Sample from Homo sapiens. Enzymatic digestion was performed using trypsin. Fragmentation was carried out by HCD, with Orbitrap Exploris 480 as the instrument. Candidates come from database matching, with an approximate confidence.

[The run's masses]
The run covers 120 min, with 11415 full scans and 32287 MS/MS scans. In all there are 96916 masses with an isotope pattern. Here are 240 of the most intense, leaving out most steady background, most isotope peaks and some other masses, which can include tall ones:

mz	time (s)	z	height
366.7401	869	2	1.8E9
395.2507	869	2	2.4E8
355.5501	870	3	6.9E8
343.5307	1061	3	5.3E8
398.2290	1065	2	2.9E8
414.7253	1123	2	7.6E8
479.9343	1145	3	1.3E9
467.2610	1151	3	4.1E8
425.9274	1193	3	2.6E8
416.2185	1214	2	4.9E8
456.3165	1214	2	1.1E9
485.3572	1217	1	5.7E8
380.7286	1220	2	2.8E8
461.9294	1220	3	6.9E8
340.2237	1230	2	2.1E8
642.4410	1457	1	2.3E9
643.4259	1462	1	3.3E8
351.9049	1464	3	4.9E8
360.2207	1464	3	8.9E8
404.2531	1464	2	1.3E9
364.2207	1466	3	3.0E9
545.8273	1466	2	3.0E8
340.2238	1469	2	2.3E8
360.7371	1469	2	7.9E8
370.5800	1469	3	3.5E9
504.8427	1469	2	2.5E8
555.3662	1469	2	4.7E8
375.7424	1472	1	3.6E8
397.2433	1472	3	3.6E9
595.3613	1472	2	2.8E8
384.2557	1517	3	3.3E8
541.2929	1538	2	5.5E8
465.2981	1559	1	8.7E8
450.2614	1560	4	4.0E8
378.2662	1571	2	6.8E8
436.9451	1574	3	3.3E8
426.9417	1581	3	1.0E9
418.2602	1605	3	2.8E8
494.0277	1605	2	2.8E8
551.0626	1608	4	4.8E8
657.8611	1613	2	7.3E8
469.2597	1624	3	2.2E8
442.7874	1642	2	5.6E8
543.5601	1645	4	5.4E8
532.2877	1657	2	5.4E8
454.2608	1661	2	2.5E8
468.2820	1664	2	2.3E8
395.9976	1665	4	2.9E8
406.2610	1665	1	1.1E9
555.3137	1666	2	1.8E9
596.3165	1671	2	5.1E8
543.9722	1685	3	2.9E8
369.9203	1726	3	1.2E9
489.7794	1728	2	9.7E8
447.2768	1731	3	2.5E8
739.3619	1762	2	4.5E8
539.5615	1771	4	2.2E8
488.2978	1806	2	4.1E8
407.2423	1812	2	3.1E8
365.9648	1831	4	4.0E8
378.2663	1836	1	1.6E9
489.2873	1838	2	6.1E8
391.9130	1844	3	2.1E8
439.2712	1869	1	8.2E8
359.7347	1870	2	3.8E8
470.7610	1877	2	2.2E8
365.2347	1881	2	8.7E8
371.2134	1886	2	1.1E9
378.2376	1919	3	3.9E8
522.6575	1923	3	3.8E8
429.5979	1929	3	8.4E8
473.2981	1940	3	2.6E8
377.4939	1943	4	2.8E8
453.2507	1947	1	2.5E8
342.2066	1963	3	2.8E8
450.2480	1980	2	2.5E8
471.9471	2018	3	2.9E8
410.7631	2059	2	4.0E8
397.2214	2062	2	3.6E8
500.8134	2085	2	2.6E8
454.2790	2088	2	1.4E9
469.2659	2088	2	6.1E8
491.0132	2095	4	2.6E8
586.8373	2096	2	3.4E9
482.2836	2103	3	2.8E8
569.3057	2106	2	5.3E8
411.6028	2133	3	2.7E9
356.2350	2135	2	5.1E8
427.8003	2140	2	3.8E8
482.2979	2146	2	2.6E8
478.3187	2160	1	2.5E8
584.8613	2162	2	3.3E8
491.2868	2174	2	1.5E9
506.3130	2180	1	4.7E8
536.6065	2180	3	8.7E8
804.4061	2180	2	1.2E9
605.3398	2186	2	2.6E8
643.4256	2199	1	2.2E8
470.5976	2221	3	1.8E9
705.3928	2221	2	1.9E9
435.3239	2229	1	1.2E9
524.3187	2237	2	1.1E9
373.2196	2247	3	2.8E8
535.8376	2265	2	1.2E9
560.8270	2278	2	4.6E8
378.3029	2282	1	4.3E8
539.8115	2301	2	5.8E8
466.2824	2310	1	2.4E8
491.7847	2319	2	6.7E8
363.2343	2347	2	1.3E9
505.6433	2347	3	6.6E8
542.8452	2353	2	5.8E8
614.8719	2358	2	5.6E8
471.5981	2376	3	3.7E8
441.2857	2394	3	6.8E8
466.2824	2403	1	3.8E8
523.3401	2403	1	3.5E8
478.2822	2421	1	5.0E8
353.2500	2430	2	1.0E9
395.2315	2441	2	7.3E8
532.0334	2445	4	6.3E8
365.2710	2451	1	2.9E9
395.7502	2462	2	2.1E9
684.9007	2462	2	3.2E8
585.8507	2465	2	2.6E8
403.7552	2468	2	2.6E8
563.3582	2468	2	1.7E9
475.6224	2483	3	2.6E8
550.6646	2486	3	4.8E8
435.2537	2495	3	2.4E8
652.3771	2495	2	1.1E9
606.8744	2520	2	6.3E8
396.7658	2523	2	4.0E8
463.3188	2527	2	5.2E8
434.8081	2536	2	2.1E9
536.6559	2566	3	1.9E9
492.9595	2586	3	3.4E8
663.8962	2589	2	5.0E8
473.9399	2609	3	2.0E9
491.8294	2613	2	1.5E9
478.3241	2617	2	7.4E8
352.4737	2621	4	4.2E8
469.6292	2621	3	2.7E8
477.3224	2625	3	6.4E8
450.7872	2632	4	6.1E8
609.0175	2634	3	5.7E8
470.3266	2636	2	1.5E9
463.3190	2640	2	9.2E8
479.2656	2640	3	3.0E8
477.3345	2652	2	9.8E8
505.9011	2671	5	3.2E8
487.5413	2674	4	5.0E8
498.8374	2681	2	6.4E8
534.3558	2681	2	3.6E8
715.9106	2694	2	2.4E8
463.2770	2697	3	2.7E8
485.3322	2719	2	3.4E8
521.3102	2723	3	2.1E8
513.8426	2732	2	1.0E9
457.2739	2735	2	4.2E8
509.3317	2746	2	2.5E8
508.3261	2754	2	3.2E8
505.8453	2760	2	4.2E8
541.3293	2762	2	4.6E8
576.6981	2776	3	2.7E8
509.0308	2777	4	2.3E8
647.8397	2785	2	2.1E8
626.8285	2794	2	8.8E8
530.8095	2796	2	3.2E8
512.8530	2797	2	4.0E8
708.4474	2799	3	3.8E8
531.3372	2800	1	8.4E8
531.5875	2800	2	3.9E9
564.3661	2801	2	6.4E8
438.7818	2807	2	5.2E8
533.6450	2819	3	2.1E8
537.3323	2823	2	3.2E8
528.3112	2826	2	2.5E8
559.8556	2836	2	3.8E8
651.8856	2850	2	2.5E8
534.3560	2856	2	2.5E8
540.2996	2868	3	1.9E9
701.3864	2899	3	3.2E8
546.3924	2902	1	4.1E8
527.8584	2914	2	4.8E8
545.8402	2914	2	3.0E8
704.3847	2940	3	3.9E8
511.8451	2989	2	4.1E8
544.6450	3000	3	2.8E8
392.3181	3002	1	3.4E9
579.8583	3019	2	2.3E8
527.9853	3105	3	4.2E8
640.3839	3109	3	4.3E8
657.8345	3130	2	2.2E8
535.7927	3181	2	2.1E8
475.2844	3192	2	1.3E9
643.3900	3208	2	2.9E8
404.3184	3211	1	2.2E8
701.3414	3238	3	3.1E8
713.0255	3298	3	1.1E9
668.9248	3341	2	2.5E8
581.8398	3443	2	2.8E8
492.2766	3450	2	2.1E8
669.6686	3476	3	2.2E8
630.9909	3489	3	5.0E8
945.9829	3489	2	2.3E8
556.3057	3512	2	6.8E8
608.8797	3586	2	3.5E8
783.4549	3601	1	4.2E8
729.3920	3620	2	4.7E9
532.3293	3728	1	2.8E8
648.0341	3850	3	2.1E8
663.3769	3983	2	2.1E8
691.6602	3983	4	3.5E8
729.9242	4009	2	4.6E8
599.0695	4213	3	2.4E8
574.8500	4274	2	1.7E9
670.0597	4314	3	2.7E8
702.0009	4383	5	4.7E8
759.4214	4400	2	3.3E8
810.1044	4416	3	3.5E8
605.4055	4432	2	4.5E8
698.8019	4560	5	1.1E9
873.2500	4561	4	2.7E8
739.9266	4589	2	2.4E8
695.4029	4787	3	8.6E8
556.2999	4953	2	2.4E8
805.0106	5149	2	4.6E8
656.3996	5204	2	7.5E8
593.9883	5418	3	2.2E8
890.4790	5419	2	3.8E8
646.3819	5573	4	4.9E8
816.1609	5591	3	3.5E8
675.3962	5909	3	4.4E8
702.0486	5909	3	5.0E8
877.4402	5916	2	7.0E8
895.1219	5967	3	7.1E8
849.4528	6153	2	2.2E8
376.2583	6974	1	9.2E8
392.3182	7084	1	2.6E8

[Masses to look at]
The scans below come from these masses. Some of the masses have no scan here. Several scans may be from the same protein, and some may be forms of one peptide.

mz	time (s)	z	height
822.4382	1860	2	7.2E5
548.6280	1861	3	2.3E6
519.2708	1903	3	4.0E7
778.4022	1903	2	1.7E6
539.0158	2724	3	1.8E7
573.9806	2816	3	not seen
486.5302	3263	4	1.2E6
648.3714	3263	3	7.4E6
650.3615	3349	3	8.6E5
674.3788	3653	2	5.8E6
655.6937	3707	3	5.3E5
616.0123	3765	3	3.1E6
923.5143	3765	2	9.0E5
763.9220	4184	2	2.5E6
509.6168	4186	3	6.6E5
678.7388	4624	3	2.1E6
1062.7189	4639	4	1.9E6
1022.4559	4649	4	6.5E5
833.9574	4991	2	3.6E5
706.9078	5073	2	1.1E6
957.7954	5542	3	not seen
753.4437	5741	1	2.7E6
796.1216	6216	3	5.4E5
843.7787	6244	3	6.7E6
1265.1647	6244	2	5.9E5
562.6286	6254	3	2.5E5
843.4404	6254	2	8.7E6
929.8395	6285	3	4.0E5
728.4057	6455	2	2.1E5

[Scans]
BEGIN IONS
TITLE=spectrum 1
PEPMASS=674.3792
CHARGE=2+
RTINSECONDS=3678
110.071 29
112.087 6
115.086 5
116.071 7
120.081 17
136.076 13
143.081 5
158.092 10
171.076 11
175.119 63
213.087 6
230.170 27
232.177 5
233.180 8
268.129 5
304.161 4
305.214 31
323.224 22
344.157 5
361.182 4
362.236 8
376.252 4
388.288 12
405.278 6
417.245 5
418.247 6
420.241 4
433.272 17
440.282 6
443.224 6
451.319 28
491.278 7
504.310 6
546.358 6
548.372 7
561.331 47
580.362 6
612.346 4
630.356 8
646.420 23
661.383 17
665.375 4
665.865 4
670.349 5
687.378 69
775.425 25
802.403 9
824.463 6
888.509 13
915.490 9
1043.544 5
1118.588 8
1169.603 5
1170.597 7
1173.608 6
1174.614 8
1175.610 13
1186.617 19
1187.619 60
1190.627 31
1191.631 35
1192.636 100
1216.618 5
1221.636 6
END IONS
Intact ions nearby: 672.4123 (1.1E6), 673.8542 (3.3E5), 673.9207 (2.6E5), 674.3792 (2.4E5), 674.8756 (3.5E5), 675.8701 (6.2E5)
Sequences that fit:
1. [TMTpro]-QLDNIVGER: 0.99
Protein: Keratin, type II cytoskeletal 6B (KRT6B, P04259) (or a close relative), a common contaminant
Assignments: 687.378: y6; 175.119: y1; 305.214: intact tag; 775.425: b4; 661.383: b3; 433.272: b1; 888.509: b5; 158.092: y1-NH3; 915.490: y8; 802.403: y7; 443.224: y4-NH3; 546.358: b2; 405.278: a1; 112.087: imm. R-NH3; 344.157: y3-NH3; 670.349: y6-NH3; 665.375: precursor-H2O^2; 361.182: y3; 665.865: precursor-NH3^2; 304.161: y2

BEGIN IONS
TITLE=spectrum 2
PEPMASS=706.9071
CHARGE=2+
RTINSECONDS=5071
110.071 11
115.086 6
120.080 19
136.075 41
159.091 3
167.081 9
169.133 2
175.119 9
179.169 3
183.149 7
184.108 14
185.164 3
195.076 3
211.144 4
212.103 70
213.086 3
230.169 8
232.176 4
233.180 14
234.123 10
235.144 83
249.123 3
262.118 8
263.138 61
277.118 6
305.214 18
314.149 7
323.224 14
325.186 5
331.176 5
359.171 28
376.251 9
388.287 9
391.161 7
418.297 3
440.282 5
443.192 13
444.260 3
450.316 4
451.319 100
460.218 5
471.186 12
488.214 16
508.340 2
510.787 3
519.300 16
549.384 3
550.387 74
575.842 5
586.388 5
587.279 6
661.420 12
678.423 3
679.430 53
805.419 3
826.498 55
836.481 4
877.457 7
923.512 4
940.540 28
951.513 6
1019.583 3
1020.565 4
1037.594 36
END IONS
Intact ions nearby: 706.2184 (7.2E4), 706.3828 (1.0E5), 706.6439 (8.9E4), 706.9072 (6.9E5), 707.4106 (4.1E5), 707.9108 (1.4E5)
Sequences that fit:
1. YVLPNFEVK[TMTpro]: 0.99
Protein: Complement C4-A (C4A, P0C0L4) (or a close relative)
Assignments: 451.319: y1; 235.144: a2; 550.387: y2; 212.103: internal-PN; 263.138: b2; 826.498: y4; 679.430: y3; 136.075: imm. Y; 1037.594: y6; 940.540: y5; 359.171: internal-PNF; 120.080: imm. F; 305.214: intact tag; 519.300: y6^2; 488.214: internal-PNFE; 184.108: internal-PN-CO; 661.420: y3-H2O; 234.123: internal-NF-CO; 262.118: internal-NF; 183.149: internal-LP-CO; 391.161: internal-NFE; 587.279: internal-PNFEV; 277.118: internal-FE; 575.842: y7^2; 325.186: internal-LPN; 1020.565: y6-NH3; 211.144: internal-LP; 923.512: y5-NH3; 510.787: y6-NH3^2; 249.123: internal-FE-CO; 1019.583: y6-H2O

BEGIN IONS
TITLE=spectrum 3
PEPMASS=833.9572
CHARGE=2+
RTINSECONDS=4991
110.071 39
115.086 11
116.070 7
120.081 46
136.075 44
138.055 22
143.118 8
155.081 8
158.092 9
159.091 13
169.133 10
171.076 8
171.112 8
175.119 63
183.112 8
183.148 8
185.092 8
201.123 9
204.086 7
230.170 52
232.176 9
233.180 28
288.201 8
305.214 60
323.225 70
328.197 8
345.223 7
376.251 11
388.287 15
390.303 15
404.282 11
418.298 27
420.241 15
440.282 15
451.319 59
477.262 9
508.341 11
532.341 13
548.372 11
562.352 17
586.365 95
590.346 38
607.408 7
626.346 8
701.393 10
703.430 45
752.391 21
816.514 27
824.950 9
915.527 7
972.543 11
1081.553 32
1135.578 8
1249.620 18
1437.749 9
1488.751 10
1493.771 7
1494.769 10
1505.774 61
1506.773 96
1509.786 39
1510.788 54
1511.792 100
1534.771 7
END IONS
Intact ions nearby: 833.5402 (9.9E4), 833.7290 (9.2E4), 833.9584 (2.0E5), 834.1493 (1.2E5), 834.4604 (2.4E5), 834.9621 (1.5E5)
Sequences that fit:
1. [TMTpro]-LNM[Dioxidation]GITDLQGLR: 0.90
Protein: Complement C4-A (C4A, P0C0L4) (or a close relative)
Assignments: 586.365: y5; 175.119: y1; 305.214: intact tag; 1081.553: b7; 418.298: b1; 752.391: b4; 1249.620: y11; 390.303: a1; 532.341: b2; 972.543: y9; 701.393: y6; 824.950: precursor-H2O^2; 158.092: y1-NH3; 288.201: y2; 1135.578: y10; 328.197: y3-NH3; 915.527: y8; 345.223: y3

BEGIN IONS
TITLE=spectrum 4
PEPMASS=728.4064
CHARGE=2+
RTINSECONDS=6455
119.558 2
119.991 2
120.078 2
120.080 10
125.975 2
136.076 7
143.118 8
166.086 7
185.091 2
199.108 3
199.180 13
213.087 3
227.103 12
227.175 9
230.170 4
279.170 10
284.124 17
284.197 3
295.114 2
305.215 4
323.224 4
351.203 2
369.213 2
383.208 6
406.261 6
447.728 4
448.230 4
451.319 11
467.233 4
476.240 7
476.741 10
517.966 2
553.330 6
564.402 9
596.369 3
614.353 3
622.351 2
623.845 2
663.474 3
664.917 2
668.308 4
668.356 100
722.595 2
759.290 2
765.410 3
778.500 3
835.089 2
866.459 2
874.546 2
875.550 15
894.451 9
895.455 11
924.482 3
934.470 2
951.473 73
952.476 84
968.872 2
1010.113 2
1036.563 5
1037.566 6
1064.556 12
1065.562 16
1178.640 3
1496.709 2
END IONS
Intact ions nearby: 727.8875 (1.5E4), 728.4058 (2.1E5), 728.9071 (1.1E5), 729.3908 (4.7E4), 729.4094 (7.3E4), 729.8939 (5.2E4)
Sequences that fit:
1. [TMTpro]-TFDPEGILLF: 0.99
Protein: Growth arrest-specific protein 6 (GAS6, Q14393)
Assignments: 668.356: b3; 952.476: b6+i; 951.473: b6; 284.124: internal-PEG; 199.180: internal-IL-CO; 227.103: internal-PE; 1064.556: b7; 895.455: b5+i; 120.080: imm. F; 279.170: y2; 894.451: b5; 227.175: internal-IL; 166.086: y1; 553.330: b2; 1037.566: a7+i; 406.261: b1; 1036.563: a7; 305.215: intact tag; 199.108: internal-PE-CO; 213.087: internal-DP; 765.410: b4; 284.197: internal-GIL; 866.459: a5; 185.091: internal-DP-CO

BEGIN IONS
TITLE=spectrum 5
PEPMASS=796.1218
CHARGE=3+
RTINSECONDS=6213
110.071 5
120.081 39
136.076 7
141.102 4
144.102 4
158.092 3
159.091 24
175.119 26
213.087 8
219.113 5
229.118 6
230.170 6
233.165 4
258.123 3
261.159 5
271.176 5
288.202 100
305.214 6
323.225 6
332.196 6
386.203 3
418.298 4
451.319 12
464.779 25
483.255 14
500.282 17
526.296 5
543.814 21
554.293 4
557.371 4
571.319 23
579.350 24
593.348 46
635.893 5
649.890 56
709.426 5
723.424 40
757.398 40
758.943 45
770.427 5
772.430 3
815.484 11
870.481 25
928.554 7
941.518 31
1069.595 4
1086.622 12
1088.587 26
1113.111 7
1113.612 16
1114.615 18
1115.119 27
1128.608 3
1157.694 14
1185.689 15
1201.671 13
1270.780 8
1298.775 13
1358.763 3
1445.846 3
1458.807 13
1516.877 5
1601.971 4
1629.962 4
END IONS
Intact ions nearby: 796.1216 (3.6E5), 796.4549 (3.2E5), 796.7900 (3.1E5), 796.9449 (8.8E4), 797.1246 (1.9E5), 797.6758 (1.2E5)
Sequences that fit:
1. [TMTpro]-IRPAADTGVLFALWAPDLR: 0.99
Protein: Growth arrest-specific protein 6 (GAS6, Q14393)
Assignments: 288.202: y2; 649.890: b10^2; 593.348: b9^2; 758.943: b12^2; 723.424: b11^2; 757.398: y6; 120.081: imm. F; 941.518: y8; 175.119: y1; 1088.587: y9; 870.481: y7; 464.779: b6^2; 159.091: imm. W; 571.319: y5; 543.814: b8^2; 500.282: y4; 1185.689: b9; 1157.694: a9; 483.255: y4-NH3; 1458.807: y13; 1298.775: b10; 1201.671: y10; 1086.622: b8; 815.484: b13^2; 1270.780: a10; 213.087: internal-PD; 928.554: b6; 305.214: intact tag; 229.118: internal-DL; 332.196: internal-LFA; 261.159: internal-LF; 271.176: y2-NH3; 219.113: internal-FA; 1516.877: b12; 1069.595: b8-NH3; 418.298: b1; 233.165: internal-LF-CO; 554.293: y5-NH3; 1629.962: b13; 557.371: b2-NH3; 1601.971: a13; 1445.846: b11; 158.092: y1-NH3; 386.203: y3-NH3; 258.123: internal-WA

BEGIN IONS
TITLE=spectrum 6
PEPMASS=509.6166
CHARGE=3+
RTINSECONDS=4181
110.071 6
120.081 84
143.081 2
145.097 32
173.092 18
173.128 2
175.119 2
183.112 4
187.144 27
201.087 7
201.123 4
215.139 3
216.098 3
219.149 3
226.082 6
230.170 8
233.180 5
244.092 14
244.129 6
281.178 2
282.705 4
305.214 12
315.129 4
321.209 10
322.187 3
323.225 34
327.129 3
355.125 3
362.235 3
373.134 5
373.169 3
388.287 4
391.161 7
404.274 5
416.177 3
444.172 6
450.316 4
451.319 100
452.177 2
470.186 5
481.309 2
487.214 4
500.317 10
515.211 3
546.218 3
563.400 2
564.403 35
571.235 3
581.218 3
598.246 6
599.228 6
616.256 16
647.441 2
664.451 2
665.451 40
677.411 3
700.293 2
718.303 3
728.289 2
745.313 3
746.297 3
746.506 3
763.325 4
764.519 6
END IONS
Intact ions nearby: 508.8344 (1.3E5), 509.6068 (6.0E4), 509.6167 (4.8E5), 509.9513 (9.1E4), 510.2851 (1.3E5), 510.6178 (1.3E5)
Sequences that fit:
1. TAAENEFVTLK[TMTpro]: 0.99
Protein: Keratin, type II cytoskeletal 6B (KRT6B, P04259) (or a close relative), a common contaminant
Assignments: 451.319: y1; 120.081: imm. F; 665.451: y3; 564.403: y2; 145.097: a2; 187.144: internal-TL-CO; 173.092: b2; 616.256: b6; 244.092: internal-EN; 305.214: intact tag; 391.161: internal-NEF; 201.087: internal-AE; 764.519: y4; 244.129: b3; 598.246: b6-H2O; 226.082: internal-EN-H2O; 599.228: b6-NH3; 444.172: internal-AENE; 470.186: b5-NH3; 373.134: internal-ENE; 282.705: y2^2; 315.129: internal-AEN; 487.214: b5; 763.325: b7; 201.123: internal-VT; 183.112: internal-VT-H2O; 215.139: internal-TL; 746.297: b7-NH3; 355.125: internal-ENE-H2O; 373.169: b4; 745.313: b7-H2O; 216.098: internal-EN-CO; 746.506: y4-H2O; 647.441: y3-H2O; 173.128: internal-VT-CO; 143.081: internal-AA

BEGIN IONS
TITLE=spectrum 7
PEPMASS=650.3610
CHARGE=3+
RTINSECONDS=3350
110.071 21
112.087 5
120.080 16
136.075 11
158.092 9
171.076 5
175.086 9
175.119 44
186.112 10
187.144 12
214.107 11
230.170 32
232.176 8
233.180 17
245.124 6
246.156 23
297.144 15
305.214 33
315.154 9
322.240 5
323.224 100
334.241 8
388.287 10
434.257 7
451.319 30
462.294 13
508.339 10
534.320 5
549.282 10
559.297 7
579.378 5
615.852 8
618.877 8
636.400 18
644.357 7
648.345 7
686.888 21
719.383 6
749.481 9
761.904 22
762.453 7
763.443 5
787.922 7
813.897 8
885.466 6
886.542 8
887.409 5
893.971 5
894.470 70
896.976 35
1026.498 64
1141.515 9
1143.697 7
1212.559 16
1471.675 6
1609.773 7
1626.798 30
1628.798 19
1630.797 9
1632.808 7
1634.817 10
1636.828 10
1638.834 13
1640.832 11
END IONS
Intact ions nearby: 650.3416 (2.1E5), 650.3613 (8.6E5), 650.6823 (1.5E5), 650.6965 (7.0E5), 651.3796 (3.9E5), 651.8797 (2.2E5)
Sequences that fit:
1. [TMTpro]-K[TMTpro]ADGSYAAW[Oxidation]LSR: 0.90
Protein: Complement C4-A (C4A, P0C0L4) (or a close relative)
Assignments: 1026.498: y9; 175.119: y1; 305.214: intact tag; 686.888: b8^2; 1212.559: y11; 462.294: b3^2; 136.075: imm. Y; 158.092: y1-NH3; 1141.515: y10; 615.852: b6^2; 559.297: y4-H2O; 648.345: y5; 787.922: b9^2; 644.357: precursor-H2O^3; 719.383: y6; 245.124: y2-NH3; 534.320: b5^2; 112.087: imm. R-NH3

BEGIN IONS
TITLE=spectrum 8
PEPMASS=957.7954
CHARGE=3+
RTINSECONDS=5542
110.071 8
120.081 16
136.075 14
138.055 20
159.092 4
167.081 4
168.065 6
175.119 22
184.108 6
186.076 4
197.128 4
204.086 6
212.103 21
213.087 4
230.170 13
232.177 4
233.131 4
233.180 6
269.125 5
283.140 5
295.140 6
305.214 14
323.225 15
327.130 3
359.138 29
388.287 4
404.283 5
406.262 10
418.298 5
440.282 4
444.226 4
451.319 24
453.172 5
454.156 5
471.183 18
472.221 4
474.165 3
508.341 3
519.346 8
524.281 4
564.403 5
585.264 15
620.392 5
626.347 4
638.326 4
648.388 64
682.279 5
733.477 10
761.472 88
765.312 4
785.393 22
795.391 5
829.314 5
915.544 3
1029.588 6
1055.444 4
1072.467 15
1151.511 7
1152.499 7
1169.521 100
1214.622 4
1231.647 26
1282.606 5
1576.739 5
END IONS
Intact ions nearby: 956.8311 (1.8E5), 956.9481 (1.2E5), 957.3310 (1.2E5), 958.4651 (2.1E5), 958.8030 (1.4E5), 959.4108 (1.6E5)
Sequences that fit:
1. [TMTpro]-TLEIPGNSDPNM[Oxidation]IPDGDFNSYVR: 0.99
Protein: Complement C4-A (C4A, P0C0L4) (or a close relative)
Assignments: 1169.521: y10; 761.472: b4; 648.388: b3; 359.138: internal-PNM[Oxidation]; 1231.647: b9; 785.393: y6; 175.119: y1; 212.103: internal-PN; 471.183: internal-PGNSD; 120.081: imm. F; 1072.467: y9; 585.264: y10^2; 136.075: imm. Y; 305.214: intact tag; 733.477: a4; 406.262: b1; 519.346: b2; 1151.511: y10-H2O; 1152.499: y10-NH3; 1029.588: b7; 184.108: internal-PN-CO; 1282.606: y11; 269.125: internal-PGN; 1576.739: y14-CH4SO; 620.392: a3; 524.281: y4; 1214.622: b9-NH3; 472.221: internal-PNM[Oxidation]I; 638.326: y5; 213.087: internal-DP; 1055.444: y9-NH3; 474.165: internal-DPNM[Oxidation]; 915.544: b6; 327.130: internal-DPN

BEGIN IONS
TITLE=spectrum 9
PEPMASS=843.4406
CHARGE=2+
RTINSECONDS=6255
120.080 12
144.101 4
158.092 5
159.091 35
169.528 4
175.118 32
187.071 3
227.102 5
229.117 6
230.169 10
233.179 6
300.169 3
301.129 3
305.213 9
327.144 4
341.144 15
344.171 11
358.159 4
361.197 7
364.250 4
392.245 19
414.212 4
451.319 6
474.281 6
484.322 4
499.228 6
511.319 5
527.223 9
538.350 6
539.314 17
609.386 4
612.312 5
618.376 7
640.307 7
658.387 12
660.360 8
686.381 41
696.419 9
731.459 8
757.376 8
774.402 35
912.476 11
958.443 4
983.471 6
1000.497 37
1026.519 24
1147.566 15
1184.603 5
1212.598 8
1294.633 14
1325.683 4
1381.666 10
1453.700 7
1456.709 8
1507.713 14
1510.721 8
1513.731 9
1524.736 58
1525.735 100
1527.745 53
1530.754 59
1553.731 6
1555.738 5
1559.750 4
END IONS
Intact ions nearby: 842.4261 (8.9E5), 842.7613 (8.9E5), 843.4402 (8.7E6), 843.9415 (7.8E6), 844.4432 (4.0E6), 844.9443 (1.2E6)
Sequences that fit:
1. [TMTpro]-SFFPENWLWR: 0.99
Protein: Complement C4-A (C4A, P0C0L4) (or a close relative)
Assignments: 686.381: b3; 1000.497: y7; 774.402: y5; 159.091: imm. W; 175.118: y1; 1026.519: b6; 392.245: b1; 539.314: b2; 1147.566: y8; 341.144: internal-PEN; 1294.633: y9; 120.080: imm. F; 658.387: a3; 912.476: b5; 344.171: y2-NH3; 527.223: internal-PENW; 305.213: intact tag; 757.376: y5-NH3; 660.360: y4; 1212.598: b7; 361.197: y2; 640.307: internal-PENWL; 983.471: y7-NH3; 474.281: y3; 511.319: a2; 1184.603: a7; 158.092: y1-NH3; 227.102: internal-PE; 1325.683: b8; 364.250: a1; 414.212: internal-NWL; 301.129: internal-NW; 300.169: internal-WL
Apparently also in the isolation window: [TMTpro]-ALEILQEEDLIDEDDIPVR/3 at m/z 843.78, with 484.322: y4; 618.376: b3; 731.459: b4; 958.443: y8

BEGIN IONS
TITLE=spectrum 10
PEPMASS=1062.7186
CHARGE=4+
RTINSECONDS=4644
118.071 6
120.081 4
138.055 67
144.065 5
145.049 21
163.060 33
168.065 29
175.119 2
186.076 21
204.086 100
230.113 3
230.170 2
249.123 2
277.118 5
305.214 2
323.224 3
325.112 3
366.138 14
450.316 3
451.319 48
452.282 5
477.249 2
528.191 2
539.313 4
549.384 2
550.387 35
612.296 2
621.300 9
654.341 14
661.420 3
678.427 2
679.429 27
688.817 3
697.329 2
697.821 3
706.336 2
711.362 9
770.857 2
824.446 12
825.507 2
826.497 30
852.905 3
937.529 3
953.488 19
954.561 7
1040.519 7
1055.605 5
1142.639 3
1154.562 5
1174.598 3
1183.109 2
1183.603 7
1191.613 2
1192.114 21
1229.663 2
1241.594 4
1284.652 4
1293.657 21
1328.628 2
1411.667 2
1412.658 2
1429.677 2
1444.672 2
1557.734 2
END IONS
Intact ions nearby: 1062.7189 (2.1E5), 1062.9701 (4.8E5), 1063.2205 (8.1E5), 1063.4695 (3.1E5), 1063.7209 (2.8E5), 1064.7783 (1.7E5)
Sequences that fit:
1. [TMTpro]-FSDGLESN[Glycan:HexNAc2Hex9]SSTQFEVK[TMTpro]: 0.90
Protein: Complement C4-A (C4A, P0C0L4) (or a close relative)
Assignments: 204.086: ox HexNAc; 138.055: ox HexNAc fragment; 451.319: y1; 550.387: y2; 826.497: y4; 168.065: ox HexNAc-2H2O; 679.429: y3; 186.076: ox HexNAc-H2O; 1192.114: Y0^2; 1293.657: Y1^2; 953.488: b6; 654.341: b3; 366.138: ox HexHexNAc; 824.446: b5; 711.362: b4; 1040.519: b7; 954.561: y5; 144.065: ox HexNAc fragment; 1154.562: b8; 277.118: internal-FE; 452.282: b1; 1055.605: y6; 120.081: imm. F; 1241.594: b9; 539.313: b2; 661.420: y3-H2O; 230.113: internal-TQ; 1142.639: y7; 937.529: y5-NH3; 1557.734: b12; 305.214: intact tag; 528.191: ox Hex2HexNAc; 1412.658: b11-NH3; 1411.667: b11-H2O; 249.123: internal-FE-CO; 1328.628: b10; 1229.663: y8; 1429.677: b11

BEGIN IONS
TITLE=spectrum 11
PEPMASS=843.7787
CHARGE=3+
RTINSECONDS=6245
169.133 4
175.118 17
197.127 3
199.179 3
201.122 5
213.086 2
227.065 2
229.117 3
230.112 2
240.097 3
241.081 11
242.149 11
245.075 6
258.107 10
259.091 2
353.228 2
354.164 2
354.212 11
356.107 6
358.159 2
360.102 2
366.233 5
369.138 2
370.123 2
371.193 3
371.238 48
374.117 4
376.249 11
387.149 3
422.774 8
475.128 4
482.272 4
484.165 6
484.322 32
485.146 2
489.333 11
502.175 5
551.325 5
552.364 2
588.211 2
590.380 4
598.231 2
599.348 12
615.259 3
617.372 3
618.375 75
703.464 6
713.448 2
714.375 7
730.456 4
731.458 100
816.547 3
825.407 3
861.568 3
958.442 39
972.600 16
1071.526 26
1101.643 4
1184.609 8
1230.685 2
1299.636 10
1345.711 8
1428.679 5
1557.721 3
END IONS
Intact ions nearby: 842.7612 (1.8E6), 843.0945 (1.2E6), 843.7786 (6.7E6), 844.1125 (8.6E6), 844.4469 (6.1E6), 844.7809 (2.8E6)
Sequences that fit:
1. [TMTpro]-ALEILQEEDLIDEDDIPVR: 0.99
Protein: Complement C4-A (C4A, P0C0L4) (or a close relative)
Assignments: 731.458: b4; 618.375: b3; 371.238: y3; 958.442: y8; 484.322: y4; 1071.526: y9; 175.118: y1; 972.600: b6; 599.348: y5; 489.333: b2; 354.212: y3-NH3; 242.149: internal-LQ; 376.249: b1; 241.081: internal-EE-H2O; 258.107: internal-QE; 1299.636: y11; 1184.609: y10; 1345.711: b9; 714.375: y6; 245.075: internal-ED; 703.464: a4; 356.107: internal-EED-H2O; 502.175: internal-QEED; 1428.679: y12; 201.122: internal-DL-CO; 1101.643: b7; 590.380: a3; 374.117: internal-EED; 169.133: internal-PV-CO; 475.128: internal-DEDD; 229.117: internal-DL; 197.127: internal-PV; 371.193: internal-LQE; 1557.721: y13; 240.097: internal-QE-H2O; 825.407: y7-H2O; 387.149: internal-QEE; 259.091: internal-EE; 358.159: internal-EDL; 230.112: internal-QE-CO; 1230.685: b8; 713.448: b4-H2O; 360.102: internal-DED; 369.138: internal-QEE-H2O; 227.065: internal-ED-H2O; 353.228: y3-H2O

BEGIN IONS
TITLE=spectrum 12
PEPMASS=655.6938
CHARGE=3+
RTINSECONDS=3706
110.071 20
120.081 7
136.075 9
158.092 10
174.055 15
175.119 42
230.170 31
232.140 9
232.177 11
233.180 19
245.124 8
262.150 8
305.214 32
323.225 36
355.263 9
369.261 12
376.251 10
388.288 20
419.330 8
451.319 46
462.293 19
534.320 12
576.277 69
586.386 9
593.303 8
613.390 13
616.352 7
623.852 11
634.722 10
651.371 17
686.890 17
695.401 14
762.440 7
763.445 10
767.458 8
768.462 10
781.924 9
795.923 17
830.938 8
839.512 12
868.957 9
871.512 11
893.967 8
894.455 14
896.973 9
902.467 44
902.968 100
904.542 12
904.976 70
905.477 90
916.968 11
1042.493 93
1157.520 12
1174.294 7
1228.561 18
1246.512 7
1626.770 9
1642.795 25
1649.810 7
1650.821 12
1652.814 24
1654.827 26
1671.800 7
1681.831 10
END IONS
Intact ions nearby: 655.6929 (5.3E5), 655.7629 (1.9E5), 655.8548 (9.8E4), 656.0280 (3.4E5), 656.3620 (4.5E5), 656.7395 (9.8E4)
Compared with scan 7, this peptide measures about 16.00 Da heavier. The peaks in common include that scan's b3^2, b5^2, b8^2 and y1. Shifted by that mass, divided by the ion's charge: that scan's b9^2 to 795.923, y9 to 1042.493, y10 to 1157.520, y11 to 1228.561.
Sequences that fit:
1. [TMTpro]-K[TMTpro]ADGSYAAW[Dioxidation]LSR: 0.90
Protein: Complement C4-A (C4A, P0C0L4) (or a close relative)
Assignments: 1042.493: y9; 576.277: y4-NH3; 175.119: y1; 305.214: intact tag; 462.293: b3^2; 1228.561: y11; 651.371: b7^2; 795.923: b9^2; 686.890: b8^2; 369.261: b1^2; 1157.520: y10; 534.320: b5^2; 158.092: y1-NH3; 136.075: imm. Y; 262.150: y2; 593.303: y4; 245.124: y2-NH3

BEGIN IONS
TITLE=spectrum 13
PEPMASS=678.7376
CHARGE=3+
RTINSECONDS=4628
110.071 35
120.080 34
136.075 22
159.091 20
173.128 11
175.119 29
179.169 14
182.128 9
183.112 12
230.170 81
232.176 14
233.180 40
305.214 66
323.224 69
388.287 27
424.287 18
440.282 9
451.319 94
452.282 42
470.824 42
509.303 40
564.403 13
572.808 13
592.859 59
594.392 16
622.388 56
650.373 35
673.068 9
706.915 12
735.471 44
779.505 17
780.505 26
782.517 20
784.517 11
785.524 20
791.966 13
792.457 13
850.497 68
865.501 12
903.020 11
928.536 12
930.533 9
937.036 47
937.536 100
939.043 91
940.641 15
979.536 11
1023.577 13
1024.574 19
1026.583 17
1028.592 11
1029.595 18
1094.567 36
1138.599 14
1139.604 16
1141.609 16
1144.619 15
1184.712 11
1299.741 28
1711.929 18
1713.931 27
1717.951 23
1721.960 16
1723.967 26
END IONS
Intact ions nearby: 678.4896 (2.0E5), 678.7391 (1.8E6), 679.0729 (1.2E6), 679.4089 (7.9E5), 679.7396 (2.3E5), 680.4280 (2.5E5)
Sequences that fit:
1. [TMTpro]-FGLLDEDGK[TMTpro]K[TMTpro]: 0.99
Protein: Complement C4-A (C4A, P0C0L4) (or a close relative)
Assignments: 451.319: y1; 850.497: b5; 305.214: intact tag; 592.859: y5^2; 622.388: b3; 735.471: b4; 470.824: y3^2; 452.282: b1; 509.303: b2; 1094.567: b7; 650.373: y6^2; 120.080: imm. F; 1299.741: y6; 424.287: a1; 594.392: a3; 940.641: y3; 791.966: y9^2; 706.915: y7^2; 979.536: b6; 1184.712: y5; 673.068: precursor-NH3^3

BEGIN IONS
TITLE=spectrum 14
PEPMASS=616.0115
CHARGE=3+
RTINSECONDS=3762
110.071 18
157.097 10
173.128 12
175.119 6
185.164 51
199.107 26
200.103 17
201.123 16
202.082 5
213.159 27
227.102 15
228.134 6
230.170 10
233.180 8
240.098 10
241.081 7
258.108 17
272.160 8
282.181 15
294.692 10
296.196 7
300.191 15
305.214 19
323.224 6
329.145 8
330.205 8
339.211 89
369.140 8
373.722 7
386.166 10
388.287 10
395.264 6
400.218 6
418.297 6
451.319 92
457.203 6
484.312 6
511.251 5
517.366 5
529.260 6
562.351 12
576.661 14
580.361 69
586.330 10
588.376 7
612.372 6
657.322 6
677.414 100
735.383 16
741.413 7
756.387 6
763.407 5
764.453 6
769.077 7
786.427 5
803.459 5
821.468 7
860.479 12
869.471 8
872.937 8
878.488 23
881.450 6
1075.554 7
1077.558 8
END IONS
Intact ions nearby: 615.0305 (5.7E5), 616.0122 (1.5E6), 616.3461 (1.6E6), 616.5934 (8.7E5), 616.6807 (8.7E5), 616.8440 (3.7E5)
Sequences that fit:
1. VLSLAQEQVGGSPEK[TMTpro]: 0.99
Protein: Complement C4-A (C4A, P0C0L4) (or a close relative)
Assignments: 677.414: y3; 451.319: y1; 339.211: y3^2; 580.361: y2; 185.164: a2; 213.159: b2; 199.107: internal-PE-CO; 878.488: y6; 305.214: intact tag; 258.108: internal-QE; 200.103: internal-AQ; 201.123: internal-LS; 282.181: b3-H2O; 300.191: b3; 227.102: internal-PE; 173.128: internal-LS-CO; 562.351: y2-H2O; 860.479: y6-H2O; 157.097: internal-VG; 240.098: internal-QE-H2O; 386.166: internal-QEQ; 272.160: internal-SLA; 330.205: y3-H2O^2; 869.471: b8; 329.145: internal-AQE; 821.468: y5; 373.722: y4-H2O^2; 741.413: b7; 484.312: b5; 228.134: internal-QV; 764.453: y4; 395.264: b4-H2O; 457.203: internal-AQEQ; 400.218: internal-SLAQ; 612.372: b6; 202.082: internal-GGS; 803.459: y5-H2O

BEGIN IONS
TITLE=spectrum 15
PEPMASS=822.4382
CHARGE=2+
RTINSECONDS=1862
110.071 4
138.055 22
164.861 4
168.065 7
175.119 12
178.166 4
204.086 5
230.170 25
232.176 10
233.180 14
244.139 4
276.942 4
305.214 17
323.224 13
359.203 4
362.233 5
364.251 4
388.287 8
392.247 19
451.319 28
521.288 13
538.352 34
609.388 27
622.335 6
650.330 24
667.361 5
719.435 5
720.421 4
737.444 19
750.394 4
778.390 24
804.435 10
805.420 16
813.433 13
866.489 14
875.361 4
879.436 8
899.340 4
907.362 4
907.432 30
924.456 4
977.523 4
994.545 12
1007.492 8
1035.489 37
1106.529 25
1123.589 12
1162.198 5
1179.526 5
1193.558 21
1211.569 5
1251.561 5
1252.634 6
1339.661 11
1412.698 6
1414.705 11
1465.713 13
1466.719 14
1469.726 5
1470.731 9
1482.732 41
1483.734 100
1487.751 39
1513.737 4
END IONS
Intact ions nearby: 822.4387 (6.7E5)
Sequences that fit:
1. [TMTpro]-SEEQEQASK[TMTpro]: 0.99
Protein: Ankyrin-1 (ANK1, P16157)
Assignments: 1035.489: b6; 538.352: y2; 907.432: b5; 451.319: y1; 609.388: y3; 1106.529: b7; 778.390: b4; 650.330: b3; 1193.558: b8; 392.247: b1; 737.444: y4; 305.214: intact tag; 866.489: y5; 813.433: precursor-H2O^2; 521.288: b2; 994.545: y6; 1123.589: y7; 1007.492: a6; 879.436: a5; 622.335: a3; 1252.634: y8; 719.435: y4-H2O; 720.421: y4-NH3; 364.251: a1; 750.394: a4; 977.523: y6-NH3

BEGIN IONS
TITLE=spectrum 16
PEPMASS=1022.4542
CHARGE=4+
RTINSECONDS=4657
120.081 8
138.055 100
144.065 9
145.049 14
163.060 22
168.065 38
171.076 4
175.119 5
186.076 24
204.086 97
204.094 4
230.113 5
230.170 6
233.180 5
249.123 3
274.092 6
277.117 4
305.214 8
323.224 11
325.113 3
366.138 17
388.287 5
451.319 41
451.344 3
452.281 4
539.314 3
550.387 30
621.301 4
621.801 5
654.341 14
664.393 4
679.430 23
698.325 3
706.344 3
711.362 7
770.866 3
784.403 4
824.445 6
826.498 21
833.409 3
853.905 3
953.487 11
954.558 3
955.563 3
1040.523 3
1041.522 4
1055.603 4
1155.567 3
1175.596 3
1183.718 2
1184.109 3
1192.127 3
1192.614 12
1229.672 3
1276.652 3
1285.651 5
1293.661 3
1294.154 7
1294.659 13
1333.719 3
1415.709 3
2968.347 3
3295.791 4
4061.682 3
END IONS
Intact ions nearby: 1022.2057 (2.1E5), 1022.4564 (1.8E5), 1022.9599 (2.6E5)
Sequences that fit: none found

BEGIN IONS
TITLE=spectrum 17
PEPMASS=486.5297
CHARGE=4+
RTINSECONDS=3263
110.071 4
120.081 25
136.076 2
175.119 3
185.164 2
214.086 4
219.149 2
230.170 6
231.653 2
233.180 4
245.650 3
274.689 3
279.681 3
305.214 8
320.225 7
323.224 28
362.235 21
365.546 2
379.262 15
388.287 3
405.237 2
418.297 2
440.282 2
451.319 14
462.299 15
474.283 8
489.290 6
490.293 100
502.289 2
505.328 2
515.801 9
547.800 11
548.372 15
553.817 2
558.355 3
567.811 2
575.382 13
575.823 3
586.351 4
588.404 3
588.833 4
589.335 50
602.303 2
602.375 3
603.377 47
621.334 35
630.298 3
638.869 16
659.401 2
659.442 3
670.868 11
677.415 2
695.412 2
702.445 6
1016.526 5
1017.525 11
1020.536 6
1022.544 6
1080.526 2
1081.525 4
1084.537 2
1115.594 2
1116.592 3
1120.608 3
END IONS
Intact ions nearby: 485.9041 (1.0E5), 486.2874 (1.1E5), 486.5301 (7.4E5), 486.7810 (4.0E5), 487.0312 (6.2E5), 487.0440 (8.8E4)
Sequences that fit:
1. [TMTpro]-GQIVFM[Oxidation]NREPK[TMTpro]: 0.99
Protein: Complement C4-A (C4A, P0C0L4) (or a close relative)
Assignments: 490.293: b2; 589.335: y7-CH4SO^2; 603.377: b3; 621.334: y7^2; 120.081: imm. F; 362.235: b1; 638.869: y8-CH4SO^2; 548.372: y2; 462.299: a2; 451.319: y1; 575.382: a3; 670.868: y8^2; 547.800: y6^2; 515.801: y6-CH4SO^2; 474.283: y5^2; 305.214: intact tag; 702.445: b4; 586.351: b3-NH3; 274.689: y2^2; 677.415: y3; 659.401: y3-H2O

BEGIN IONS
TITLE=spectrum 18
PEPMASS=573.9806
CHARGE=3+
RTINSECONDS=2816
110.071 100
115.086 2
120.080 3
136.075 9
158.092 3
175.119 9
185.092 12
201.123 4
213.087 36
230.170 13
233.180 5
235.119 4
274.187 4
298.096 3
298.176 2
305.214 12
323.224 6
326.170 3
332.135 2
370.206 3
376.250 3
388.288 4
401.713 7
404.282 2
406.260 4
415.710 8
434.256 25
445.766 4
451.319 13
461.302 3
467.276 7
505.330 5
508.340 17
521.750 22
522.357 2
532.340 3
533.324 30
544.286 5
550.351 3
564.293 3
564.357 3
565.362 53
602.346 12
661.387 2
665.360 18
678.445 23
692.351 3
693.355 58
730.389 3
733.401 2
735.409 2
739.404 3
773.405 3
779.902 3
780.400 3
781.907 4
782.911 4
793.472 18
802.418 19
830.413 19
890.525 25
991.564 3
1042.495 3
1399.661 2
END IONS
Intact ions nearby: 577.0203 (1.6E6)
Sequences that fit:
1. [TMTpro]-EVC[Carbamidomethyl]HPDIGGK[TMTpro]: 0.99
Protein: Anoctamin-6 (ANO6, Q4KMQ2)
Assignments: 110.071: imm. H; 693.355: b3; 565.362: y3; 213.087: internal-PD; 533.324: b2; 434.256: b1; 890.525: y6; 678.445: y4; 521.750: b6^2; 802.418: a4; 830.413: b4; 793.472: y5; 665.360: a3; 508.340: y2; 451.319: y1; 185.092: internal-PD-CO; 305.214: intact tag; 415.710: b4^2; 505.330: a2; 445.766: y6^2; 235.119: internal-HP; 406.260: a1; 326.170: internal-PDI; 298.096: internal-C[Carbamidomethyl]H; 1042.495: b6

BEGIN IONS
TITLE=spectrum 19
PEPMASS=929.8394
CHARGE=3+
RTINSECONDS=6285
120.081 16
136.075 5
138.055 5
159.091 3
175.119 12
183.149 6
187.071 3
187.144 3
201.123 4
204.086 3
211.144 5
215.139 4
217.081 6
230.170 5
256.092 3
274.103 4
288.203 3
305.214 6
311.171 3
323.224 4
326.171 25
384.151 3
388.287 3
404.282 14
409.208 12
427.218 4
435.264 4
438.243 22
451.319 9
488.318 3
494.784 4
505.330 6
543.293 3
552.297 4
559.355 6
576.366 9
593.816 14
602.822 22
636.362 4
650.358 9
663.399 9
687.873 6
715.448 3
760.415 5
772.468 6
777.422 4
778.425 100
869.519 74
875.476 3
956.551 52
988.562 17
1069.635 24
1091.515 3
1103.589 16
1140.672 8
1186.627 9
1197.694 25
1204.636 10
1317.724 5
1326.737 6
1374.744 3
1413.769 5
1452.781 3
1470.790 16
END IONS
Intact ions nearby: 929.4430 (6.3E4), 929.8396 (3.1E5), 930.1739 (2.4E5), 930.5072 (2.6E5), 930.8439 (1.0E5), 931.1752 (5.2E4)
Sequences that fit:
1. [TMTpro]-VTASDPLDTLGSEGALSPGGVASLLR: 0.99
Protein: Complement C4-A (C4A, P0C0L4) (or a close relative)
Assignments: 778.425: b5; 869.519: y9; 956.551: y10; 326.171: internal-DPL; 1197.694: y13; 1069.635: y11; 988.562: b7; 1103.589: b8; 1470.790: y16; 404.282: b1; 175.119: y1; 1204.636: b9; 576.366: b3; 1186.627: b9-H2O; 663.399: b4; 1140.672: y12; 772.468: y8; 505.330: b2; 559.355: y5; 183.149: internal-PL-CO; 1326.737: y14; 305.214: intact tag; 217.081: internal-DT; 760.415: b5-H2O; 1317.724: b10; 211.144: internal-PL; 1413.769: y15; 427.218: internal-PLDT; 274.103: internal-ASD; 201.123: internal-LS; 215.139: internal-TL; 435.264: y9^2; 875.476: b6; 256.092: internal-ASD-H2O; 488.318: y4; 311.171: internal-PGGV; 715.448: y7; 1374.744: b11; 187.144: internal-TL-CO; 288.203: y2; 187.071: internal-EG; 1452.781: y16-H2O

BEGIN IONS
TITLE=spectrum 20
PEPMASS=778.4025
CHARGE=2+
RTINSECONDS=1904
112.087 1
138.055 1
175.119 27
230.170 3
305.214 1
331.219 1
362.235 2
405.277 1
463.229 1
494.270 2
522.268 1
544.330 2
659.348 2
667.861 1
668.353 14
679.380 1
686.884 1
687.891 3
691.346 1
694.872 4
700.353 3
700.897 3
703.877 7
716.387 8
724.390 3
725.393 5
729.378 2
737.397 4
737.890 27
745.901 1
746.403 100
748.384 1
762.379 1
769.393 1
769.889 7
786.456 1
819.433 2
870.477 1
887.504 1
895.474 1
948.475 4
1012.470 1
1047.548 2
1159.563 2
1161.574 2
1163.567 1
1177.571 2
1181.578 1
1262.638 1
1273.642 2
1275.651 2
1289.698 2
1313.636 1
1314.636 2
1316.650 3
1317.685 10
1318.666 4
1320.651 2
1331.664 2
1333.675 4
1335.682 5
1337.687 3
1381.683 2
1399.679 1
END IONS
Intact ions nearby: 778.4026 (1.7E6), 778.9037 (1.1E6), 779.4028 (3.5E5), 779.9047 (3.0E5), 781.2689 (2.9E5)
Sequences that fit:
1. [TMTpro]-GC[Carbamidomethyl]M[Oxidation]TLEVNRR: 0.99
Protein: Growth arrest-specific protein 6 (GAS6, Q14393)
Assignments: 746.403: precursor-CH4SO^2; 175.119: y1; 1317.685: b9-CH4SO; 769.889: precursor-NH3^2; 948.475: b6-CH4SO; 544.330: y4; 362.235: b1; 494.270: a2; 1381.683: b9; 819.433: b5-CH4SO; 1047.548: b7-CH4SO; 691.346: b9^2; 769.393: precursor-H2O^2; 522.268: b2; 331.219: y2; 786.456: y6; 1012.470: b6; 305.214: intact tag; 887.504: y7; 870.477: y7-NH3; 112.087: imm. R-NH3

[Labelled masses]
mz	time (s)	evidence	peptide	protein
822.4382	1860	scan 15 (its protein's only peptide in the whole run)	[TMTpro]-SEEQEQASK[TMTpro]	ANK1 (rests on one peptide)
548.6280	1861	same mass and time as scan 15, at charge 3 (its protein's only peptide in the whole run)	[TMTpro]-SEEQEQASK[TMTpro]	ANK1 (rests on one peptide)
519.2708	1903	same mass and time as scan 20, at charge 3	[TMTpro]-GC[Carbamidomethyl]M[Oxidation]TLEVNRR	GAS6
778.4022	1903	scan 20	[TMTpro]-GC[Carbamidomethyl]M[Oxidation]TLEVNRR	GAS6
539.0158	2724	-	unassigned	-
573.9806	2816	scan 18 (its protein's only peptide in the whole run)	[TMTpro]-EVC[Carbamidomethyl]HPDIGGK[TMTpro]	ANO6 (rests on one peptide)
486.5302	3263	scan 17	[TMTpro]-GQIVFM[Oxidation]NREPK[TMTpro]	C4A (or a close relative)
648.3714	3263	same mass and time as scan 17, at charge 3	[TMTpro]-GQIVFM[Oxidation]NREPK[TMTpro]	C4A (or a close relative)
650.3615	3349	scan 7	[TMTpro]-K[TMTpro]ADGSYAAW[Oxidation]LSR	C4A (or a close relative)
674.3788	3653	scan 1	[TMTpro]-QLDNIVGER	KRT6B (or a close relative), a contaminant
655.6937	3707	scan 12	[TMTpro]-K[TMTpro]ADGSYAAW[Dioxidation]LSR	C4A (or a close relative)
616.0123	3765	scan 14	VLSLAQEQVGGSPEK[TMTpro]	C4A (or a close relative)
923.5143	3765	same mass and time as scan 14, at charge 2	VLSLAQEQVGGSPEK[TMTpro]	C4A (or a close relative)
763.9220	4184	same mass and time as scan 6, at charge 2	TAAENEFVTLK[TMTpro]	KRT6B (or a close relative), a contaminant
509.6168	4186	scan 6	TAAENEFVTLK[TMTpro]	KRT6B (or a close relative), a contaminant
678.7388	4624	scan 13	[TMTpro]-FGLLDEDGK[TMTpro]K[TMTpro]	C4A (or a close relative)
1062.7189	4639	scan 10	[TMTpro]-FSDGLESN[Glycan:HexNAc2Hex9]SSTQFEVK[TMTpro]	C4A (or a close relative)
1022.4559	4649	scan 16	unassigned	-
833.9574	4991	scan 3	[TMTpro]-LNM[Dioxidation]GITDLQGLR	C4A (or a close relative)
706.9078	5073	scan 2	YVLPNFEVK[TMTpro]	C4A (or a close relative)
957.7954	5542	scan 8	[TMTpro]-TLEIPGNSDPNM[Oxidation]IPDGDFNSYVR	C4A (or a close relative)
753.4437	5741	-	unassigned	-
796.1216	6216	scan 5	[TMTpro]-IRPAADTGVLFALWAPDLR	GAS6
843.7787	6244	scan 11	[TMTpro]-ALEILQEEDLIDEDDIPVR	C4A (or a close relative)
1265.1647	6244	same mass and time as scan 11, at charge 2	[TMTpro]-ALEILQEEDLIDEDDIPVR	C4A (or a close relative)
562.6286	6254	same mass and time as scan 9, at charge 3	[TMTpro]-SFFPENWLWR	C4A (or a close relative)
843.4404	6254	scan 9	[TMTpro]-SFFPENWLWR	C4A (or a close relative)
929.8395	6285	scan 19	[TMTpro]-VTASDPLDTLGSEGALSPGGVASLLR	C4A (or a close relative)
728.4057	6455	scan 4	[TMTpro]-TFDPEGILLF	GAS6

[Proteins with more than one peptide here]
- Scans 1 and 6: 2 peptides of Keratin, type II cytoskeletal 6B (KRT6B, P04259), a common contaminant. These scans cover residues 224-232 and 261-271 of its 564 residues. 1 of the peptides could also come from a close relative.
- Scans 2, 3, 7, 8, 9, 10, 11, 12, 13, 14, 17 and 19: 11 peptides of Complement C4-A (C4A, P0C0L4). These scans cover residues 219-234, 236-244, 284-293, 326-337, 513-523, 757-785, 957-1005, 1061-1072 and 1085-1099 of its 1744 residues. Each could also come from a close relative.
- Scans 4, 5 and 20: 3 peptides of Growth arrest-specific protein 6 (GAS6, Q14393). These scans cover residues 327-336, 513-531 and 642-651 of its 678 residues.